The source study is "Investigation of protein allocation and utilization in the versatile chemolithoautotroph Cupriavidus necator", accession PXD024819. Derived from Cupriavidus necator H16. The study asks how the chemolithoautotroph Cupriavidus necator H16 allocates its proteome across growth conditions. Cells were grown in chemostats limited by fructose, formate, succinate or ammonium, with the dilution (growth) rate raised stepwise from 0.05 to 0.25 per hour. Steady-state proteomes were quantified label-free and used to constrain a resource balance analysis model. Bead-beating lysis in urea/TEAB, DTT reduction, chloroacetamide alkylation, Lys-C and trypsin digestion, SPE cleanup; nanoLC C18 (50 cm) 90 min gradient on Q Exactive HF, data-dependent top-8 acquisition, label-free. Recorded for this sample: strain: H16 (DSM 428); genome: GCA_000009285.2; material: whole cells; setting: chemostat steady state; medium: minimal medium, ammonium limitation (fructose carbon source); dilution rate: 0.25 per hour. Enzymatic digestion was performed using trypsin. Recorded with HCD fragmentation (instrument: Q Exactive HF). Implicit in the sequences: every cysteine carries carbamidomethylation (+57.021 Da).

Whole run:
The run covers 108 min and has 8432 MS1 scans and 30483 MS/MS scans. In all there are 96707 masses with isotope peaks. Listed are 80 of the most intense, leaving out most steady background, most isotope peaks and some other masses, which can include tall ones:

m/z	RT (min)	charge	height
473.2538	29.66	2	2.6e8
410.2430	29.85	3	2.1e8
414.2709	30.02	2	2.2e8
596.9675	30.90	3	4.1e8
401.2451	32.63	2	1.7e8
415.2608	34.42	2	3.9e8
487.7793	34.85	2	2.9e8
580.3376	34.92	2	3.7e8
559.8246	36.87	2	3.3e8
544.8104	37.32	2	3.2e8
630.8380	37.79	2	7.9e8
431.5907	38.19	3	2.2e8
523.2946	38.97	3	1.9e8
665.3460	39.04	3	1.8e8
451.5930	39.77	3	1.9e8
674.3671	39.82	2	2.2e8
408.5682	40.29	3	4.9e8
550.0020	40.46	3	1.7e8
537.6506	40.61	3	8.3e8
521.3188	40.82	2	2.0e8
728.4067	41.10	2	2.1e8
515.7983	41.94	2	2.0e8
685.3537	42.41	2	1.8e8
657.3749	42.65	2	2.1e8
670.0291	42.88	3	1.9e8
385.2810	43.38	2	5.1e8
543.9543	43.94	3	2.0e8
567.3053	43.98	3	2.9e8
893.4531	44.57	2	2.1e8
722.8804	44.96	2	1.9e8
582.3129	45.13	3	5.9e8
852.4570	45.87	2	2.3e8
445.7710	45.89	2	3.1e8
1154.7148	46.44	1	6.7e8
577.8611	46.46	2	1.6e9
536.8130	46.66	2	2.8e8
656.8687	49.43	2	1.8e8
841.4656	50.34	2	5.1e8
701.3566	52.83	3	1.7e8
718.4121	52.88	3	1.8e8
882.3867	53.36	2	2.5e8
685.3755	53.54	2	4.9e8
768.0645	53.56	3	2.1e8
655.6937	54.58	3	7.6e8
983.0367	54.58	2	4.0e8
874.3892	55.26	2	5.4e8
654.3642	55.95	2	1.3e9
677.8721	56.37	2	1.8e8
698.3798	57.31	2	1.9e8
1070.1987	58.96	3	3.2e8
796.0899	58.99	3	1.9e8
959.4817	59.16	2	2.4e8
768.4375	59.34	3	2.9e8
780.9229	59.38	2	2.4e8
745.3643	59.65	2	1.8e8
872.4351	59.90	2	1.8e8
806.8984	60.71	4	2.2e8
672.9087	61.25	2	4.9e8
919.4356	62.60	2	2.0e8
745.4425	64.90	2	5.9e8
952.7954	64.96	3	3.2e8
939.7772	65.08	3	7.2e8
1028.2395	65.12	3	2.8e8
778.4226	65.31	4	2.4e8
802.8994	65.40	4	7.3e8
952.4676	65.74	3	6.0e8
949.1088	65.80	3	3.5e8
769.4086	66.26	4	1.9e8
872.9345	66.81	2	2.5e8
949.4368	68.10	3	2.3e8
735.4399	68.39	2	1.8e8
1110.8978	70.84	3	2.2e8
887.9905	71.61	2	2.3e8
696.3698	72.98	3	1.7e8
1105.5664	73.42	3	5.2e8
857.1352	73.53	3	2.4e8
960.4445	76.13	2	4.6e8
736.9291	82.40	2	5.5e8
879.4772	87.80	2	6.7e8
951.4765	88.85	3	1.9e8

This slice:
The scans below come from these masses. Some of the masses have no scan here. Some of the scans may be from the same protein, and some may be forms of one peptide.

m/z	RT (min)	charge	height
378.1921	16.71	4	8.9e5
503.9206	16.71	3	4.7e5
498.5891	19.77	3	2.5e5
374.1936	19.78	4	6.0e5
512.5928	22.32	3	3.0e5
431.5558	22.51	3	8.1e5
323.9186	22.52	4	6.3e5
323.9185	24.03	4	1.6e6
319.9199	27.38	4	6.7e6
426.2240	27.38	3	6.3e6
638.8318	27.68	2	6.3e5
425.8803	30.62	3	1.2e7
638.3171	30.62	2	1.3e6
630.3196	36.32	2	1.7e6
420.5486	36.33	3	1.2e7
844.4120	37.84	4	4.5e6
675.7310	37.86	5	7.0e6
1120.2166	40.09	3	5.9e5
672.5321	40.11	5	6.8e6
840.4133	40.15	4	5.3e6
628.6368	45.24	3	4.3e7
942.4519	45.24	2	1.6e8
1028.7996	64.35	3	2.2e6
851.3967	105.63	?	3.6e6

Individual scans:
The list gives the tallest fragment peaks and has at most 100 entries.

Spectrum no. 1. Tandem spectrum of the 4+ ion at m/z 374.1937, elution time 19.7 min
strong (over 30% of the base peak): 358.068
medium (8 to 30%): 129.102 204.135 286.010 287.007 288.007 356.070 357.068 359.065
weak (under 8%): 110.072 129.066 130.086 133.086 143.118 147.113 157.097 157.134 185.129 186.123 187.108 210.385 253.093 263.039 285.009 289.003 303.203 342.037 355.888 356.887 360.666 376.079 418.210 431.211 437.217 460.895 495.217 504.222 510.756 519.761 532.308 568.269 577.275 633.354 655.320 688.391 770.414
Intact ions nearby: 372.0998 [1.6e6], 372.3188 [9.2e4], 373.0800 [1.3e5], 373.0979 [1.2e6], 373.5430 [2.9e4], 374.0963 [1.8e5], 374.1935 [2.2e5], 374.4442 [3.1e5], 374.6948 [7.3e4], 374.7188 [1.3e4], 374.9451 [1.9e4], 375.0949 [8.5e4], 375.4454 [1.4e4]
Match: LAGVDHMHTGTAVGK
Estimated confidence: near certain
Source protein: Ribulose bisphosphate carboxylase large chain, chromosomal (cbbL1, Q0K1E0) (or a close relative)
Identified fragments:
ion	m/z
H immonium	110.072
y1-H2O+	129.102
y1-NH3+	130.086
y1+	147.113
a2+	157.134
b2+	185.129
y2-H2O+	186.123
y2-NH3+	187.108
y2+	204.135
y3+	303.203
y12+++	418.210
y13+++	437.217
y14+++	460.895
y10-H2O++	510.756
y10++	519.761
y6+	532.308
y11-H2O++	568.269
y11++	577.275
y7+	633.354
y13++	655.320
y8+	770.414

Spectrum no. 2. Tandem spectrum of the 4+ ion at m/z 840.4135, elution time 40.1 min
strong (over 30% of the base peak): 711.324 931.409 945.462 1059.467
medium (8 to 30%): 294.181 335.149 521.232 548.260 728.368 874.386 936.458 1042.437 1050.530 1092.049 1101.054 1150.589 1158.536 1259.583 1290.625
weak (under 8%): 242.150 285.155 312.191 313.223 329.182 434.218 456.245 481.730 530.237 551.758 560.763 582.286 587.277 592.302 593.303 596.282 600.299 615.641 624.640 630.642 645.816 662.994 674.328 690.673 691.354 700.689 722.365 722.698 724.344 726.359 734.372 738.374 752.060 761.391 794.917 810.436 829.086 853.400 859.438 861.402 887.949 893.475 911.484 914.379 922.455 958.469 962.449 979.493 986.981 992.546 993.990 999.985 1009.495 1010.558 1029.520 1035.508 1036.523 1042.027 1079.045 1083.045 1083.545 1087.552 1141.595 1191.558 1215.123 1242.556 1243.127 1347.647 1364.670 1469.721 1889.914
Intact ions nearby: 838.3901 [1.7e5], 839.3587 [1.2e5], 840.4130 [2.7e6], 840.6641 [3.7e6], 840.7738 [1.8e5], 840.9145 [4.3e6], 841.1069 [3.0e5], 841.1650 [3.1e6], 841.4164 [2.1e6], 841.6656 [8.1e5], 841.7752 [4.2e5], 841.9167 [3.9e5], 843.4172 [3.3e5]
Match: LAGVDHMHTGTAVGKLEGDPLTVQGYYNVCR
Estimated confidence: near certain
Source protein: Ribulose bisphosphate carboxylase large chain, chromosomal (cbbL1, Q0K1E0) (or a close relative)
Identified fragments:
ion	m/z
b3+	242.150
internal VQG	285.155
internal PLT-H2O	294.181
internal PLT	312.191
internal TVQ	329.182
y2+	335.149
y3+	434.218
b5+	456.245
b9++	481.730
y8++	530.237
y4+	548.260
b11-H2O++	551.758
b11++	560.763
b12-H2O++	587.277
b18+++	592.302
b6+	593.303
b12++	596.282
b19+++	630.642
b13++	645.816
b20+++	662.994
b14++	674.328
b21+++	700.689
y5+	711.324
b7+	724.344
y12-H2O++	726.359
b22+++	734.372
b15++	738.374
b16++	794.917
b25+++	829.086
b17++	859.438
b8+	861.402
y6+	874.386
b18++	887.949
y7-NH3+	914.379
y7+	931.409
b19-H2O++	936.458
b19++	945.462
b9+	962.449
b20++	993.990
y8-NH3+	1042.437
b21++	1050.530
y8+	1059.467
b22-H2O++	1092.049
b22++	1101.054
b23++	1150.589
y9+	1158.536
b12+	1191.558
y10-NH3+	1242.556
b25++	1243.127
y10+	1259.583
b13+	1290.625
b14+	1347.647
y12+	1469.721
b19+	1889.914

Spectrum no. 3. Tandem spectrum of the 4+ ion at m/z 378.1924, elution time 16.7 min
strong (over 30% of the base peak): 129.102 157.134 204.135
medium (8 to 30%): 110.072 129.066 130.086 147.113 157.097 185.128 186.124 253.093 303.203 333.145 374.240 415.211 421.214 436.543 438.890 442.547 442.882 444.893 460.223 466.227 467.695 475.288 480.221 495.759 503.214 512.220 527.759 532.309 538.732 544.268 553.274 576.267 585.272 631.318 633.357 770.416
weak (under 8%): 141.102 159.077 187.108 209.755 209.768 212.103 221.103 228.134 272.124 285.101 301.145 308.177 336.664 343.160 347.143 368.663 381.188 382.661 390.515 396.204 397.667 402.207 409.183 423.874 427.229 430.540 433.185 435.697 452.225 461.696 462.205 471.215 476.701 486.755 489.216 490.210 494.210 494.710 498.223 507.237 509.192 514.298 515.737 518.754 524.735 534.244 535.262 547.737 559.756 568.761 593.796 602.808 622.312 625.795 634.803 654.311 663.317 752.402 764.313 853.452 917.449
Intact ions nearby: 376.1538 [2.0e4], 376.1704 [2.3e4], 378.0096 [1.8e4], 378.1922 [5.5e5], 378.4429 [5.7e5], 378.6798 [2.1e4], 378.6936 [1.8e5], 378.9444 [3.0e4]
Compared with scan 1, this peptide measures about 15.99 Da heavier. Recurring here: scan 1's b2+, y1+, y2+, y3+, y6+, y7+ and y8+. Shifted by that mass, divided by the ion's charge: that scan's y10++ to 527.759, y11++ to 585.272, y13++ to 663.317, y13+++ to 442.547, y14+++ to 466.227.
Match: LAGVDHM[Oxidation]HTGTAVGK
Estimated confidence: near certain
Source protein: Ribulose bisphosphate carboxylase large chain, chromosomal (cbbL1, Q0K1E0) (or a close relative)
Identified fragments:
ion	m/z
H immonium	110.072
internal AG	129.066
y1-H2O+	129.102
y1-NH3+	130.086
y1+	147.113
internal GV	157.097
a2+	157.134
internal TG	159.077
b2+	185.128
y2-H2O+	186.124
y2-NH3+	187.108
y2+	204.135
internal AGV	228.134
internal DH	253.093
internal GVD	272.124
internal HM[Oxidation]	285.101
y3+	303.203
y7-H2O++	308.177
internal AGVD	343.160
y4+	374.240
y11+++	390.515
internal GVDH	409.183
y13+++	442.547
y13+++ 13C	442.882
y14+++	466.227
y5+	475.288
y10-CH4SO++	495.759
y6-H2O+	514.298
y10-H2O++	518.754
y10++	527.759
y6+	532.309
y11-CH4SO++	553.274
b11-H2O++	559.756
b11++	568.761
y11-H2O++	576.267
y11++	585.272
y12-CH4SO++	602.808
y12-H2O++	625.795
y13-CH4SO++	631.318
y7+	633.357
y12++	634.803
y13-H2O++	654.311
y13++	663.317
y8-H2O+	752.402
y8+	770.416
y9-CH4SO+	853.452
y9+	917.449

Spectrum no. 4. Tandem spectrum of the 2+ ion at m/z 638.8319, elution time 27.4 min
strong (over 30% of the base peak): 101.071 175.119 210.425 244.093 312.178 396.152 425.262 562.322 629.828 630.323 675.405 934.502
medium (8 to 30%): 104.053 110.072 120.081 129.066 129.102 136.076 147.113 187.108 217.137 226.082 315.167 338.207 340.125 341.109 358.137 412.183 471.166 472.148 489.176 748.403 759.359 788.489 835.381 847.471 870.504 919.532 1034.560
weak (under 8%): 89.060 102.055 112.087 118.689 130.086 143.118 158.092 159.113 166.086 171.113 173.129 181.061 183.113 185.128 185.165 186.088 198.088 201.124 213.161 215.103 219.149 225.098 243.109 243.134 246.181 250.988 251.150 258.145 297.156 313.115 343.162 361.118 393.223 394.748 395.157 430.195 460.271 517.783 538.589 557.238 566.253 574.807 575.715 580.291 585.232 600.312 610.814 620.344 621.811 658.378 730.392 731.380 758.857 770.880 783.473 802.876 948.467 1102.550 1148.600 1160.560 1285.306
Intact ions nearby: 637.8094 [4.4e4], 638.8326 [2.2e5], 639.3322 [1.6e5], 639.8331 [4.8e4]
Match: QNDMILHLHR
Estimated confidence: near certain
Source protein: Ribulose bisphosphate carboxylase large chain, chromosomal (cbbL1, Q0K1E0) (or a close relative)
Identified fragments:
ion	m/z
a1+	101.071
M immonium	104.053
H immonium	110.072
R-NH3 immonium	112.087
y1-NH3+	158.092
y1+	175.119
b2-H2O+	225.098
b2-NH3+	226.082
b2+	243.109
internal LH	251.150
y2+	312.178
y5++	338.207
b3-H2O+	340.125
b3-NH3+	341.109
b3+	358.137
internal NDM	361.118
y6++	394.748
y3+	425.262
y7++	460.271
b4-H2O+	471.166
b4-NH3+	472.148
b4+	489.176
y8++	517.783
y4+	562.322
y9++	574.807
b5-NH3+	585.232
p-H2O++	629.828
p-NH3++	630.323
y5-NH3+	658.378
y5+	675.405
y6+	788.489
b7-NH3+	835.381
y7+	919.532
b8-NH3+	948.467
y8+	1034.560
b9+	1102.550
y9+	1148.600

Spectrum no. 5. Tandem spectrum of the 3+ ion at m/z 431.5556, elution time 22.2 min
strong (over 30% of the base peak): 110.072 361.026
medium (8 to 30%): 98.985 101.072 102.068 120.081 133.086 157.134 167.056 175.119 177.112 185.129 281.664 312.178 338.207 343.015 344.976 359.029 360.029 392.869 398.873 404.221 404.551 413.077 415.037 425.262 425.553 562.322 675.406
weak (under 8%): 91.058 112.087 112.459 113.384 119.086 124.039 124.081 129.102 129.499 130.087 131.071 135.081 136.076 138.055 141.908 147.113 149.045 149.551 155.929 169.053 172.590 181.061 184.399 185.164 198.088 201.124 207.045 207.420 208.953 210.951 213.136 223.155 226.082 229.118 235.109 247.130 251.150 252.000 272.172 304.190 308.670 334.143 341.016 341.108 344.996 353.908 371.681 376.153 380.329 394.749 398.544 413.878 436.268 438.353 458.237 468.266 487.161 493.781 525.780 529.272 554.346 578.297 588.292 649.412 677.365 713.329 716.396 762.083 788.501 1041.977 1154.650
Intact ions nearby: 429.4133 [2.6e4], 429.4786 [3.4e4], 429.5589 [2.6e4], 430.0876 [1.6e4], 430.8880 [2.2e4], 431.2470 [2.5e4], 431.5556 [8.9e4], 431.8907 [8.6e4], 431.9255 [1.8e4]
Compared with scan 4, this peptide measures about 16.00 Da heavier. The peaks in common include scan 4's y1+, y2+, y3+, y4+, y5+, y5++ and y6++. Shifted by that mass, divided by the ion's charge: that scan's y7++ to 468.266, y8++ to 525.780.
Match: QNDM[Oxidation]ILHLHR
Estimated confidence: near certain
Source protein: Ribulose bisphosphate carboxylase large chain, chromosomal (cbbL1, Q0K1E0) (or a close relative)
Identified fragments:
ion	m/z
a1+	101.072
H immonium	110.072
R-NH3 immonium	112.087
y1+	175.119
y3++	213.136
b2-NH3+	226.082
y4++	281.664
y2+	312.178
y5++	338.207
b3-NH3+	341.108
internal DM[Oxidation]I	376.153
y6++	394.749
y3+	425.262
p-H2O+++	425.553
y7-CH4SO++	436.268
y7++	468.266
b4-H2O+	487.161
y8-CH4SO++	493.781
y8++	525.780
y4+	562.322
y5+	675.406
b6-H2O+	713.329

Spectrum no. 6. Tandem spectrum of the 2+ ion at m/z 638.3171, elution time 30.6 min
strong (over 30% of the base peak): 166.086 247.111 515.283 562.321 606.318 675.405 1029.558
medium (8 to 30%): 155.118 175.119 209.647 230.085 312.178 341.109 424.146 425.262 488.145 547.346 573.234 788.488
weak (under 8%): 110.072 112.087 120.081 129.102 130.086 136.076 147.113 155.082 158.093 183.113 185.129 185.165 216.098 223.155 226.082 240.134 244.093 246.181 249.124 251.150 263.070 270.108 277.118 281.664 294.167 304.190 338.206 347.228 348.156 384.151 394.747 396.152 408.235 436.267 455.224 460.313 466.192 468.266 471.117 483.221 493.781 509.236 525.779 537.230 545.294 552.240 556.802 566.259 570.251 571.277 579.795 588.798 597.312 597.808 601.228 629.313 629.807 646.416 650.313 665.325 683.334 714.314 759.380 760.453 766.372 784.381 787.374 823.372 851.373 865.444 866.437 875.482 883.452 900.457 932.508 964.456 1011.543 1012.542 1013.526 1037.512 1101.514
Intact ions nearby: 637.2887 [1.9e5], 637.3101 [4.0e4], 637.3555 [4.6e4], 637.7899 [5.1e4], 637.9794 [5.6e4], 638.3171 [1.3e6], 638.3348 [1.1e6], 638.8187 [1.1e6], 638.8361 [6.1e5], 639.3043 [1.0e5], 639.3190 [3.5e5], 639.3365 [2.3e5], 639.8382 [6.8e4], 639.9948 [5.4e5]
Against scan 5, this peptide measures about 17.03 Da lighter. Shared peaks include scan 5's y2+, y3+, y4+, y5+, y5++, y6++, y7++ and y8++.
Match: [Gln->pyro-Glu]-QNDM[Oxidation]ILHLHR
Estimated confidence: near certain
Source protein: Ribulose bisphosphate carboxylase large chain, chromosomal (cbbL1, Q0K1E0) (or a close relative)
Identified fragments:
ion	m/z
H immonium	110.072
R-NH3 immonium	112.087
y1-NH3+	158.093
y1+	175.119
b2+	226.082
y2-H2O+	294.167
y2+	312.178
y5++	338.206
b3+	341.109
y6++	394.747
y3-NH3+	408.235
b4-CH4SO+	424.146
y3+	425.262
y7-CH4SO++	436.267
y7++	468.266
b4-NH3+	471.117
b4+	488.145
y8-CH4SO++	493.781
y8++	525.779
b5-CH4SO+	537.230
y4-NH3+	545.294
y4+	562.321
a5+	573.234
b5+	601.228
p-CH4SO++	606.318
p-H2O++	629.313
p-NH3++	629.807
b6-CH4SO+	650.313
y5+	675.405
b6+	714.314
b7-CH4SO+	787.374
y6+	788.488
a7+	823.372
b7+	851.373
b8-CH4SO+	900.457
b8+	964.456
b9-CH4SO+	1037.512
b9+	1101.514

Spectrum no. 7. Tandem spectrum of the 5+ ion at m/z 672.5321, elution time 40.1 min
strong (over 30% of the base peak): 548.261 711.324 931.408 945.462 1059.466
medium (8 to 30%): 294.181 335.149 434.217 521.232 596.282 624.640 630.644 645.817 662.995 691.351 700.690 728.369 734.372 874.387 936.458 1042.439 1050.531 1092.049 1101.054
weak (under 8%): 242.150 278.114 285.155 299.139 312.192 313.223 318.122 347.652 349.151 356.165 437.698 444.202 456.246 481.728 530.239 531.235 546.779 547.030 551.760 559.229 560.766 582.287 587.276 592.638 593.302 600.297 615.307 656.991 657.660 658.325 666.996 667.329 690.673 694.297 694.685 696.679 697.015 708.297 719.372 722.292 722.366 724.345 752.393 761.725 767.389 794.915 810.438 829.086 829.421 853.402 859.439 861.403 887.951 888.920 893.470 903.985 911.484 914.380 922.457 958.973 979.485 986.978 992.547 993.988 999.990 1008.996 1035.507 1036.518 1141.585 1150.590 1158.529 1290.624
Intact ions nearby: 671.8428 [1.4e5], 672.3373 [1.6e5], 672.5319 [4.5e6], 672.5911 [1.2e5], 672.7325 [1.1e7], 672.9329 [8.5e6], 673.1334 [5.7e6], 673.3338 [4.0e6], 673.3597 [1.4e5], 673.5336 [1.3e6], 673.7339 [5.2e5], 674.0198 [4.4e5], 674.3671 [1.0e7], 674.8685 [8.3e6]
The same neutral mass as scan 2, in a different charge state and at about the same time. Shared peaks include that scan's y3+, y4+, y5+, y6+, y7+, y8+, y8++ and y9+.
Match: LAGVDHMHTGTAVGKLEGDPLTVQGYYNVCR
Estimated confidence: near certain
Source protein: Ribulose bisphosphate carboxylase large chain, chromosomal (cbbL1, Q0K1E0) (or a close relative)
Identified fragments:
ion	m/z
b3+	242.150
internal YN	278.114
internal VQG	285.155
internal PLT-H2O	294.181
internal PLT	312.192
y2-NH3+	318.122
y2+	335.149
y5-NH3++	347.652
internal QGY	349.151
y5++	356.165
y3+	434.217
y6++	437.698
b5+	456.246
b9++	481.728
y8++	530.239
y4-NH3+	531.235
y4+	548.261
b11-H2O++	551.760
b11++	560.766
b12-H2O++	587.276
b6+	593.302
b12++	596.282
b19+++	630.644
b13++	645.817
b20+++	662.995
y5-NH3+	694.297
b21+++	700.690
y5+	711.324
b7+	724.345
b22+++	734.372
b23+++	767.389
b16++	794.915
b25+++	829.086
b25+++ 13C	829.421
b17++	859.439
b8+	861.403
y6+	874.387
b18++	887.951
y7-NH3+	914.380
y7+	931.408
b19-H2O++	936.458
b19++	945.462
b20++	993.988
y8-NH3+	1042.439
b21++	1050.531
y8+	1059.466
b22-H2O++	1092.049
b22++	1101.054
b23-H2O++	1141.585
b23++	1150.590
y9+	1158.529
b13+	1290.624

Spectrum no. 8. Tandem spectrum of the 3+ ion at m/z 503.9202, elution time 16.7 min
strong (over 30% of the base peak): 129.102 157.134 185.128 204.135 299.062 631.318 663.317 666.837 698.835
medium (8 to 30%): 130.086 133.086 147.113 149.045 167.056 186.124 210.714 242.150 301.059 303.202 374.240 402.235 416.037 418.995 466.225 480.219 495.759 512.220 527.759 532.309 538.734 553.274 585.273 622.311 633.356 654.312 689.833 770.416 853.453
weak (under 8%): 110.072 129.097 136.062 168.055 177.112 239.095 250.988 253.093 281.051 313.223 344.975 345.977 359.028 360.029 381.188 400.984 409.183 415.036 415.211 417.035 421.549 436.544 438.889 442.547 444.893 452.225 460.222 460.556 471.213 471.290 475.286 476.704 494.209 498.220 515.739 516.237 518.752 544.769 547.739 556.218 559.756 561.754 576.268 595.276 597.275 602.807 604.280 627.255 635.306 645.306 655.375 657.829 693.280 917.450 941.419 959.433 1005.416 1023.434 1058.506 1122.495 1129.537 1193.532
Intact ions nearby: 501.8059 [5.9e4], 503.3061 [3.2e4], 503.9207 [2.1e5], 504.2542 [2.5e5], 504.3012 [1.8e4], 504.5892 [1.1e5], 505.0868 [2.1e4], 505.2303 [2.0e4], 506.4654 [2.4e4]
Same neutral mass as scan 3, at another charge and at about the same time. Recurring here: that scan's y7+, y8+, y9+, y10++, y11++, y13++, y13+++ and y14+++.
Match: LAGVDHM[Oxidation]HTGTAVGK
Estimated confidence: near certain
Source protein: Ribulose bisphosphate carboxylase large chain, chromosomal (cbbL1, Q0K1E0) (or a close relative)
Identified fragments:
ion	m/z
H immonium	110.072
y1-H2O+	129.102
y1-NH3+	130.086
y1+	147.113
a2+	157.134
b2+	185.128
y2-H2O+	186.124
y2+	204.135
b3+	242.150
internal DH	253.093
y3+	303.202
y4+	374.240
internal GVDH	409.183
y13+++	442.547
y14+++	466.225
y5+	475.286
y10-CH4SO++	495.759
y10-H2O++	518.752
y10++	527.759
y6+	532.309
y11-CH4SO++	553.274
b11-H2O++	559.756
y11-H2O++	576.268
y11++	585.273
b12-H2O++	595.276
b12++	604.280
y13-CH4SO++	631.318
y7+	633.356
y13-H2O++	654.312
y13++	663.317
y14-CH4SO++	666.837
y14-H2O++	689.833
y14++	698.835
y8+	770.416
y9-CH4SO+	853.453
y9+	917.450

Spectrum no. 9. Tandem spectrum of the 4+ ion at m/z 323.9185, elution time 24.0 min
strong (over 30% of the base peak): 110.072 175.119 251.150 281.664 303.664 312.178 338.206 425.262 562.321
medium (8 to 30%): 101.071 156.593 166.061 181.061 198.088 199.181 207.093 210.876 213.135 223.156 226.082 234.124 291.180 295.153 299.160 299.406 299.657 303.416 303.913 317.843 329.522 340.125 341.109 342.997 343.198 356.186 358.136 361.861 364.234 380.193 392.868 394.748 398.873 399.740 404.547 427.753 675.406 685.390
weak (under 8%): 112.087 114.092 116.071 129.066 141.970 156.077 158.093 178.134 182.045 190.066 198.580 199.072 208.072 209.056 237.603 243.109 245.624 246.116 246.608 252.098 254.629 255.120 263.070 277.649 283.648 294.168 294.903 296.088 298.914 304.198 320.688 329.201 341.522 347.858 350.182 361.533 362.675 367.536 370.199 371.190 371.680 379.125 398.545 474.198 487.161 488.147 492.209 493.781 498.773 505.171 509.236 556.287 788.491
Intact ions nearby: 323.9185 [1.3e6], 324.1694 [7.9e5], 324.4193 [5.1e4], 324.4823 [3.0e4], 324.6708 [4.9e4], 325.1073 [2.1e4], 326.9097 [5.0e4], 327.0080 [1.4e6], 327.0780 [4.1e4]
The same neutral mass as scan 5, at another charge, but 2 min later. Shared peaks include that scan's y2+, y3+, y3++, y4+, y4++, y5+, y5++ and y6++.
Match: QNDM[Oxidation]ILHLHR
Estimated confidence: near certain
Source protein: Ribulose bisphosphate carboxylase large chain, chromosomal (cbbL1, Q0K1E0) (or a close relative)
Identified fragments:
ion	m/z
a1+	101.071
H immonium	110.072
R-NH3 immonium	112.087
y2++	156.593
y1-NH3+	158.093
y1+	175.119
y3++	213.135
internal LH-CO	223.156
b2-NH3+	226.082
b2+	243.109
internal LH	251.150
internal DM[Oxidation]	263.070
y4++	281.664
y2-H2O+	294.168
y2-NH3+	295.153
y2+	312.178
y5++	338.206
b3-H2O+	340.125
b3-NH3+	341.109
b3+	358.136
internal ILH	364.234
y6++	394.748
y3+	425.262
b4-H2O+	487.161
b4-NH3+	488.147
b4+	505.171
y4+	562.321
y5+	675.406
y6+	788.491

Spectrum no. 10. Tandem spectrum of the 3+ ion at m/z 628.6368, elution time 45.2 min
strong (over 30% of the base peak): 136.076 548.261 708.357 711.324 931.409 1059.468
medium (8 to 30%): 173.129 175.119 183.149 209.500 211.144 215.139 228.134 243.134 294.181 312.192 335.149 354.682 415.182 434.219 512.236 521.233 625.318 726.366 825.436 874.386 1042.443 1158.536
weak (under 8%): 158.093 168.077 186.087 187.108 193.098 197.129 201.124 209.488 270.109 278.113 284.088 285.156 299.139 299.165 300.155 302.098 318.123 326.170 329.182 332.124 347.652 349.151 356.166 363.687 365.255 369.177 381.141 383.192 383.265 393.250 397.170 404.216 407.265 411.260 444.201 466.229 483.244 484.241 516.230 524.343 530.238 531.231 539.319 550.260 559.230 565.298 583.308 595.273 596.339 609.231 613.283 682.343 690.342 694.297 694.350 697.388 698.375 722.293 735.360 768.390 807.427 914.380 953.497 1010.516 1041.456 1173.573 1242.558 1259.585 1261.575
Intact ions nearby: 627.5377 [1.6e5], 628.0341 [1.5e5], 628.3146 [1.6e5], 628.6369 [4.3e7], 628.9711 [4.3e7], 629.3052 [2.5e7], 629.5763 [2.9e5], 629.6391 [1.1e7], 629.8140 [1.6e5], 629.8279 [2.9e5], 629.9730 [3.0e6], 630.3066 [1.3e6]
Compared with scan 7, this peptide measures about 1474.74 Da lighter. The peaks in common include scan 7's y4+, y5+, y5++, y6+, y7+, y8+, y8++ and y9+.
Match: LEGDPLTVQGYYNVCR
Estimated confidence: near certain
Source protein: Ribulose bisphosphate carboxylase large chain, chromosomal (cbbL1, Q0K1E0) (or a close relative)
Identified fragments:
ion	m/z
Y immonium	136.076
y1-NH3+	158.093
y2++	168.077
internal TV-CO	173.129
y1+	175.119
internal PL-CO	183.149
internal QG	186.087
internal TV	201.124
internal PL	211.144
a2+	215.139
internal VQ	228.134
b2+	243.134
internal GDP	270.109
internal YN	278.113
internal EGD-H2O	284.088
internal VQG	285.156
internal PLT-H2O	294.181
b3+	300.155
internal EGD	302.098
internal PLT	312.192
y2-NH3+	318.123
internal DPL	326.170
internal TVQ	329.182
y2+	335.149
y5-NH3++	347.652
internal QGY	349.151
y5++	356.166
internal GDPL	383.192
b4-H2O+	397.170
internal PLTV	411.260
b4+	415.182
y3+	434.219
a5+	484.241
b5+	512.236
y8++	530.238
y4-NH3+	531.231
internal PLTVQ	539.319
y4+	548.261
internal PLTVQG	596.339
b6+	625.318
y5-NH3+	694.297
a7+	698.375
b7-H2O+	708.357
y5+	711.324
b7+	726.366
y12++	735.360
b8-H2O+	807.427
b8+	825.436
y6+	874.386
y7-NH3+	914.380
y7+	931.409
b9+	953.497
b10+	1010.516
y8-NH3+	1042.443
y8+	1059.468
y9+	1158.536
b11+	1173.573
y10-NH3+	1242.558
y10+	1259.585

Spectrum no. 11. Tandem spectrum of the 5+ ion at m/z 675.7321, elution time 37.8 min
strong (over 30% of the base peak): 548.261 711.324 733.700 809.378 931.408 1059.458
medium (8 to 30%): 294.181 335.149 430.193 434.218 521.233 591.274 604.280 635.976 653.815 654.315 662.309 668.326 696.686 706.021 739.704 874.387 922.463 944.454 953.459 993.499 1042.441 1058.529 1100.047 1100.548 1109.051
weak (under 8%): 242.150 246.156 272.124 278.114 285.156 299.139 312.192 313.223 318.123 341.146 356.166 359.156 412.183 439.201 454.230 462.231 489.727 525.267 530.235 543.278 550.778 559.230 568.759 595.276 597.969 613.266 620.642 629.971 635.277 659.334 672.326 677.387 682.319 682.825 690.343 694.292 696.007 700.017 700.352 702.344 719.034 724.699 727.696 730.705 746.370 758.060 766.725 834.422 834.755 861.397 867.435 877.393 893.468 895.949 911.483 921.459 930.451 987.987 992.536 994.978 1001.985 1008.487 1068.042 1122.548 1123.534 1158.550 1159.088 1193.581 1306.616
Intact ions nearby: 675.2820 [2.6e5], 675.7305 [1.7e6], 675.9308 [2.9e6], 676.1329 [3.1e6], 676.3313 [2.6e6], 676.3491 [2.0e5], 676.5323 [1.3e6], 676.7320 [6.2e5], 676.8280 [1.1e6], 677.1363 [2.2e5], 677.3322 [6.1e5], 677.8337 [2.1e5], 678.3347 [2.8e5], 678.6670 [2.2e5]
Compared with scan 2, this peptide measures about 16.00 Da heavier. Recurring here: scan 2's y2+, y3+, y4+, y5+, y6+, y7+, y8+ and y8++. Shifted by that mass, divided by the ion's charge: scan 2's b8+ to 877.393, b9++ to 489.727, b11++ to 568.759, b12++ to 604.280, b13+ to 1306.616.
Match: LAGVDHM[Oxidation]HTGTAVGKLEGDPLTVQGYYNVCR
Estimated confidence: near certain
Source protein: Ribulose bisphosphate carboxylase large chain, chromosomal (cbbL1, Q0K1E0) (or a close relative)
Identified fragments:
ion	m/z
b3+	242.150
internal GVD	272.124
internal YN	278.114
internal VQG	285.156
internal PLT-H2O	294.181
internal PLT	312.192
y2-NH3+	318.123
y2+	335.149
y5++	356.166
b8-H2O++	430.193
y3+	434.218
b8++	439.201
b9++	489.727
y8++	530.235
y4+	548.261
b11++	568.759
b12-H2O++	595.276
b12++	604.280
b19+++	635.976
b13++	653.815
b13++ 13C	654.315
b20+++	668.326
p-NH3^5	672.326
b14++	682.319
b14++ 13C	682.825
y18+++	690.343
y5-NH3+	694.292
b21+++	706.021
y5+	711.324
b22+++	739.704
b15++	746.370
b25+++	834.422
b25+++ 13C	834.755
b17++	867.435
y6+	874.387
b8+	877.393
b18++	895.949
y7+	931.408
b19-H2O++	944.454
b19++	953.459
b20++	1001.985
y8-NH3+	1042.441
b21++	1058.529
y8+	1059.458
b22-H2O++	1100.047
b22-NH3++	1100.548
b22++	1109.051
b13+	1306.616
Likely interfering peptide: ASAEALFAESEAR/2 at m/z 676.33, with y2+ 246.156, b4+ 359.156, y4+ 462.231, b6+ 543.278, y5+ 591.274, y6+ 662.309, y7+ 809.378, y8+ 922.463, y9+ 993.499, y10+ 1122.548, y11+ 1193.581

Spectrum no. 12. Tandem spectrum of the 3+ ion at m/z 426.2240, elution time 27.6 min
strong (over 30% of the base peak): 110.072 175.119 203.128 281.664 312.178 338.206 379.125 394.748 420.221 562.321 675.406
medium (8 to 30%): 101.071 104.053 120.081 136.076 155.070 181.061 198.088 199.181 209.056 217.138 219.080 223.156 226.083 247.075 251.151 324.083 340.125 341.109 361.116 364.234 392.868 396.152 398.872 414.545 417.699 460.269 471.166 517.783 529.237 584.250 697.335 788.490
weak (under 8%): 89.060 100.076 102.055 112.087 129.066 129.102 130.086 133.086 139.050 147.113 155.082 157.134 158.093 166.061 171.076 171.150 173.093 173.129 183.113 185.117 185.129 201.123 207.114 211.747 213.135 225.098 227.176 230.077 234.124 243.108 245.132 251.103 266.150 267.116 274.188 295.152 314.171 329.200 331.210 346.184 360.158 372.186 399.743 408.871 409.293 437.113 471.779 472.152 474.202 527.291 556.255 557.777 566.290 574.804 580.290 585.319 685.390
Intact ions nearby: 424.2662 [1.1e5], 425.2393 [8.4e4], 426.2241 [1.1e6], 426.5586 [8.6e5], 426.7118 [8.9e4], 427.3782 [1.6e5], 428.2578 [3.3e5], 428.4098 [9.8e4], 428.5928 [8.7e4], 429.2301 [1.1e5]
Same neutral mass as scan 4, at another charge and at about the same time. Recurring here: scan 4's y4+, y5+, y5++, y6+, y6++, y7++, y8++ and y9++.
Match: QNDMILHLHR
Estimated confidence: near certain
Source protein: Ribulose bisphosphate carboxylase large chain, chromosomal (cbbL1, Q0K1E0) (or a close relative)
Identified fragments:
ion	m/z
a1+	101.071
M immonium	104.053
H immonium	110.072
R-NH3 immonium	112.087
y1-NH3+	158.093
y1+	175.119
internal IL-CO	199.181
y3++	213.135
internal MI-CO	217.138
internal DM-CO	219.080
internal LH-CO	223.156
b2-H2O+	225.098
b2-NH3+	226.083
internal IL	227.176
internal ND	230.077
b2+	243.108
internal MI	245.132
internal DM	247.075
internal LH	251.151
y4++	281.664
y2-NH3+	295.152
y2+	312.178
y5++	338.206
b3-H2O+	340.125
b3-NH3+	341.109
internal DMI	360.158
internal NDM	361.116
internal ILH	364.234
y6++	394.748
b7-H2O++	417.699
p-H2O+++	420.221
y7++	460.269
b4-H2O+	471.166
b4-NH3+	472.152
internal NDMI	474.202
y8++	517.783
y4+	562.321
y9-NH3++	566.290
y9++	574.804
b5-H2O+	584.250
y5+	675.406
b6-H2O+	697.335
y6+	788.490

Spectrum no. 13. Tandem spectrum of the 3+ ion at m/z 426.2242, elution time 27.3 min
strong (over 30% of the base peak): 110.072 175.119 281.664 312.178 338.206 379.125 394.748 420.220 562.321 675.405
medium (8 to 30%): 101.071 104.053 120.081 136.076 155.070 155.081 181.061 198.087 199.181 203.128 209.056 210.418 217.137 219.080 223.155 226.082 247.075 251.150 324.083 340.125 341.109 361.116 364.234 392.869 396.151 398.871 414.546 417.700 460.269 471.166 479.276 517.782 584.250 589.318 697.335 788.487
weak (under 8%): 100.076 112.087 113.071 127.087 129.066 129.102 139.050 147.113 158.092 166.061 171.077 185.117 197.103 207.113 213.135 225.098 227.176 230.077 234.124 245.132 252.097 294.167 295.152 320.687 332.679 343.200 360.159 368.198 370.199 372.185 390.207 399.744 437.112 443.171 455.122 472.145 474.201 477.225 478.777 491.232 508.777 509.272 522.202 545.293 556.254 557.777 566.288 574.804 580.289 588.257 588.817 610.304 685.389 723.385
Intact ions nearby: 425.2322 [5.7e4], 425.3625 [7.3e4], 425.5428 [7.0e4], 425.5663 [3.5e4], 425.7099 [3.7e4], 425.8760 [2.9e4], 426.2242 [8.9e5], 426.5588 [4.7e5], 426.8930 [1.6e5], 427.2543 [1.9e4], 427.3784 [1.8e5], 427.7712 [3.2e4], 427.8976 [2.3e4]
The same precursor as scan 12 and at about the same time. Shared peaks include scan 12's y4++, y5+, y5++, y6+, y6++, y7++, y8++ and y9++.
Match: QNDMILHLHR
Estimated confidence: near certain
Source protein: Ribulose bisphosphate carboxylase large chain, chromosomal (cbbL1, Q0K1E0) (or a close relative)
Identified fragments:
ion	m/z
a1+	101.071
M immonium	104.053
H immonium	110.072
R-NH3 immonium	112.087
y1-NH3+	158.092
y1+	175.119
internal IL-CO	199.181
y3++	213.135
internal MI-CO	217.137
internal DM-CO	219.080
internal LH-CO	223.155
b2-H2O+	225.098
b2-NH3+	226.082
internal IL	227.176
internal ND	230.077
internal MI	245.132
internal DM	247.075
internal LH	251.150
y4++	281.664
y2-H2O+	294.167
y2-NH3+	295.152
y2+	312.178
y5++	338.206
b3-H2O+	340.125
b3-NH3+	341.109
internal DMI	360.159
internal NDM	361.116
internal ILH	364.234
y6++	394.748
b7-H2O++	417.700
p-H2O+++	420.220
y7++	460.269
b4-H2O+	471.166
b4-NH3+	472.145
internal NDMI	474.201
y8-H2O++	508.777
y8-NH3++	509.272
y8++	517.782
y4-NH3+	545.293
y4+	562.321
y9-NH3++	566.288
y9++	574.804
b5-H2O+	584.250
y5+	675.405
b6-H2O+	697.335
y6+	788.487

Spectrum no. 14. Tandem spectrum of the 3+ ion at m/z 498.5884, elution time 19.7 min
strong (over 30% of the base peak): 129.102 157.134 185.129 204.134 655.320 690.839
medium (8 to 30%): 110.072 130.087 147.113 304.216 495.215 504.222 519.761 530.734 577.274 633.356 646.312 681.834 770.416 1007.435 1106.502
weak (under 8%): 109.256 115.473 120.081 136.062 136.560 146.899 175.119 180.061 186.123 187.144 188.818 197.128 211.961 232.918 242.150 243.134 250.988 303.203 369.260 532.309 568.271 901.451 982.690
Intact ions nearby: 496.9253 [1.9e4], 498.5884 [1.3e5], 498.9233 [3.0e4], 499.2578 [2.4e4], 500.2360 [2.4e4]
The same neutral mass as scan 1, in a different charge state and at about the same time. The peaks in common include that scan's y2+, y3+, y6+, y7+, y8+, y10++, y11++ and y13++.
Match: LAGVDHMHTGTAVGK
Estimated confidence: near certain
Source protein: Ribulose bisphosphate carboxylase large chain, chromosomal (cbbL1, Q0K1E0) (or a close relative)
Identified fragments:
ion	m/z
H immonium	110.072
y1-H2O+	129.102
y1-NH3+	130.087
y1+	147.113
a2+	157.134
b2+	185.129
y2-H2O+	186.123
y2+	204.134
b3+	242.150
y3+	303.203
y10++	519.761
y6+	532.309
y11-H2O++	568.271
y11++	577.274
y7+	633.356
y13-H2O++	646.312
y13++	655.320
y14-H2O++	681.834
y14++	690.839
y8+	770.416
y9+	901.451

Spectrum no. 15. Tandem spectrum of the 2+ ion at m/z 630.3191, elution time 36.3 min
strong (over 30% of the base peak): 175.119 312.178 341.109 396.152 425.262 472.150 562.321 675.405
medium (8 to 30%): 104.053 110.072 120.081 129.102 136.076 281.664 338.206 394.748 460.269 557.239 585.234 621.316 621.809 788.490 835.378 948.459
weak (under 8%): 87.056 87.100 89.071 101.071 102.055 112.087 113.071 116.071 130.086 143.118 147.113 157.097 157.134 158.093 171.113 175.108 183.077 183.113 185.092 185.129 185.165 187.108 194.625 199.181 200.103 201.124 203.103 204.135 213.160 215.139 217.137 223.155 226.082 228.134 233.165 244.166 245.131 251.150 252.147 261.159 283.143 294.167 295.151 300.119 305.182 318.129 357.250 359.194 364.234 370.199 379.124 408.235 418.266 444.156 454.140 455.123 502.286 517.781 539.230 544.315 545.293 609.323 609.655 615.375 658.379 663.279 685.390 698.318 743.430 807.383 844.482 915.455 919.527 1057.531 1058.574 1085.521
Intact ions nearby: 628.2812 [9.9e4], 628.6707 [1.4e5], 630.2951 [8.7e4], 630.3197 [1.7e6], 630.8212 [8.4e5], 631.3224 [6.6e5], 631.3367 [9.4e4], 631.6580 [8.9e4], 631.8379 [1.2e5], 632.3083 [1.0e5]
Relative to scan 6, the neutral mass is about 16.00 Da lighter. Shared peaks include scan 6's y1+, y2+, y3+, y4+, y5+, y5++, y6+ and y6++. Moved by the same mass: scan 6's b4+ to 472.150, b5+ to 585.234, b6+ to 698.318, b7+ to 835.378, b8+ to 948.459.
Match: [Gln->pyro-Glu]-QNDMILHLHR
Estimated confidence: near certain
Source protein: Ribulose bisphosphate carboxylase large chain, chromosomal (cbbL1, Q0K1E0) (or a close relative)
Identified fragments:
ion	m/z
N immonium	87.056
Q immonium	101.071
M immonium	104.053
H immonium	110.072
R-NH3 immonium	112.087
y1-NH3+	158.093
y1+	175.119
internal MI-CO	217.137
internal LH-CO	223.155
b2+	226.082
internal MI	245.131
internal LH	251.150
y2-H2O+	294.167
y2-NH3+	295.151
y2+	312.178
y5++	338.206
b3+	341.109
internal ILH	364.234
y6++	394.748
y3-NH3+	408.235
y3+	425.262
a4+	444.156
b4-H2O+	454.140
b4-NH3+	455.123
y7++	460.269
b4+	472.150
y8++	517.781
y4-H2O+	544.315
y4-NH3+	545.293
a5+	557.239
y4+	562.321
b5+	585.234
p-H2O++	621.316
p-NH3++	621.809
y5-NH3+	658.379
y5+	675.405
b6+	698.318
y6+	788.490
a7+	807.383
b7+	835.378
y7+	919.527
b8+	948.459
a9+	1057.531
b9+	1085.521

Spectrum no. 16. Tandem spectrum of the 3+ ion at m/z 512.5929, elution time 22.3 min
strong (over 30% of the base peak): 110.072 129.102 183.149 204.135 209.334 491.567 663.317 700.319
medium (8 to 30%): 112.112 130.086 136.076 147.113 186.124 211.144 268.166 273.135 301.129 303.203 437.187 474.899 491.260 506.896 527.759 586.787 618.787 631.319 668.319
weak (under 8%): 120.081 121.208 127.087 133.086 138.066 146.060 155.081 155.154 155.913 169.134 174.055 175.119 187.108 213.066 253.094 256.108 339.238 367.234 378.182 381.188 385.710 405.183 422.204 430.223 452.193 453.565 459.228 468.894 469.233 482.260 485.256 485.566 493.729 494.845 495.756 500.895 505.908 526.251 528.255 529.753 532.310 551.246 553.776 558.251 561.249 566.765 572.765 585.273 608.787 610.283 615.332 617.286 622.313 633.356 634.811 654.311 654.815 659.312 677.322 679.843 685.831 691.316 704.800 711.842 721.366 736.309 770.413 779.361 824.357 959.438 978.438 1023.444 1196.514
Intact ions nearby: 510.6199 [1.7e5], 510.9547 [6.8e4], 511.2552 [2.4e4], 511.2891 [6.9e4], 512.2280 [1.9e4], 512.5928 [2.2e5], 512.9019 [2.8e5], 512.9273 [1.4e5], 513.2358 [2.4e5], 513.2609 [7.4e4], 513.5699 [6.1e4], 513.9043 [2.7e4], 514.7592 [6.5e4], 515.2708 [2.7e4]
Compared with scan 3, this peptide measures about 26.02 Da heavier. Recurring here: scan 3's y3+, y6+, y7+, y8+, y10++, y11++, y12++ and y13++. Moved by the same mass: scan 3's b2+ to 211.144.
Match: [Delta:H(2)C(2)]-LAGVDHM[Oxidation]HTGTAVGK
Estimated confidence: toss-up
Source protein: Ribulose bisphosphate carboxylase large chain, chromosomal (cbbL1, Q0K1E0) (or a close relative), if the peptide is right
Identified fragments:
ion	m/z
H immonium	110.072
a1+	112.112
y1-H2O+	129.102
y1-NH3+	130.086
y1+	147.113
a2+	183.149
y2-H2O+	186.124
y2-NH3+	187.108
y2+	204.135
b2+	211.144
internal DH	253.094
b3+	268.166
y3+	303.203
a4+	339.238
b4+	367.234
y8++	385.710
y9++	459.228
b5+	482.260
p-CH4SO+++	491.260
b9-H2O++	493.729
y10-CH4SO++	495.756
y10++	527.759
y6+	532.310
b11-H2O++	572.765
y11++	585.273
b12++	617.286
y13-CH4SO++	631.319
y7+	633.356
y12++	634.811
y13-H2O++	654.311
y13++	663.317
y8+	770.413

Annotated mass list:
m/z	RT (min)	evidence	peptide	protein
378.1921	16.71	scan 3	LAGVDHM[Oxidation]HTGTAVGK	cbbL1 (or a close relative)
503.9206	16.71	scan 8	LAGVDHM[Oxidation]HTGTAVGK	cbbL1 (or a close relative)
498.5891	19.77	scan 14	LAGVDHMHTGTAVGK	cbbL1 (or a close relative)
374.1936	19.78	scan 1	LAGVDHMHTGTAVGK	cbbL1 (or a close relative)
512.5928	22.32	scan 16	[Delta:H(2)C(2)]-LAGVDHM[Oxidation]HTGTAVGK (uncertain)	cbbL1 (or a close relative), if the peptide is right
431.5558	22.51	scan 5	QNDM[Oxidation]ILHLHR	cbbL1 (or a close relative)
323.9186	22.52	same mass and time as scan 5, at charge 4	QNDM[Oxidation]ILHLHR	cbbL1 (or a close relative)
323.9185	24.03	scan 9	QNDM[Oxidation]ILHLHR	cbbL1 (or a close relative)
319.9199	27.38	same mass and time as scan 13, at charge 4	QNDMILHLHR	cbbL1 (or a close relative)
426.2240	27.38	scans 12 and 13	QNDMILHLHR	cbbL1 (or a close relative)
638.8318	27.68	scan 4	QNDMILHLHR	cbbL1 (or a close relative)
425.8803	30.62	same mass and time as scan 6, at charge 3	[Gln->pyro-Glu]-QNDM[Oxidation]ILHLHR	cbbL1 (or a close relative)
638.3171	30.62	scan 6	[Gln->pyro-Glu]-QNDM[Oxidation]ILHLHR	cbbL1 (or a close relative)
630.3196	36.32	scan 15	[Gln->pyro-Glu]-QNDMILHLHR	cbbL1 (or a close relative)
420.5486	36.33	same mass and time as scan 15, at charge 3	[Gln->pyro-Glu]-QNDMILHLHR	cbbL1 (or a close relative)
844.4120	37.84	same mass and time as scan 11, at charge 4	LAGVDHM[Oxidation]HTGTAVGKLEGDPLTVQGYYNVCR	cbbL1 (or a close relative)
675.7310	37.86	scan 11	LAGVDHM[Oxidation]HTGTAVGKLEGDPLTVQGYYNVCR	cbbL1 (or a close relative)
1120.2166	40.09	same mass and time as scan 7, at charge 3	LAGVDHMHTGTAVGKLEGDPLTVQGYYNVCR	cbbL1 (or a close relative)
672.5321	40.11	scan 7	LAGVDHMHTGTAVGKLEGDPLTVQGYYNVCR	cbbL1 (or a close relative)
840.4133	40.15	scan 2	LAGVDHMHTGTAVGKLEGDPLTVQGYYNVCR	cbbL1 (or a close relative)
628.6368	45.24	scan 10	LEGDPLTVQGYYNVCR	cbbL1 (or a close relative)
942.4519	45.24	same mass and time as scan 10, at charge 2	LEGDPLTVQGYYNVCR	cbbL1 (or a close relative)
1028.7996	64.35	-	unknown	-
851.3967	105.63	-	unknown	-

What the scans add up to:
- Scans 1, 2, 3, 4, 5, 6, 7, 8, 9, 10, 11, 12, 13, 14 and 15: 4 peptides of Ribulose bisphosphate carboxylase large chain, chromosomal (cbbL1, Q0K1E0). These scans cover residues 288-297 and 322-352 of its 486 residues. Each could also come from a close relative. Scan 16 may belong here too.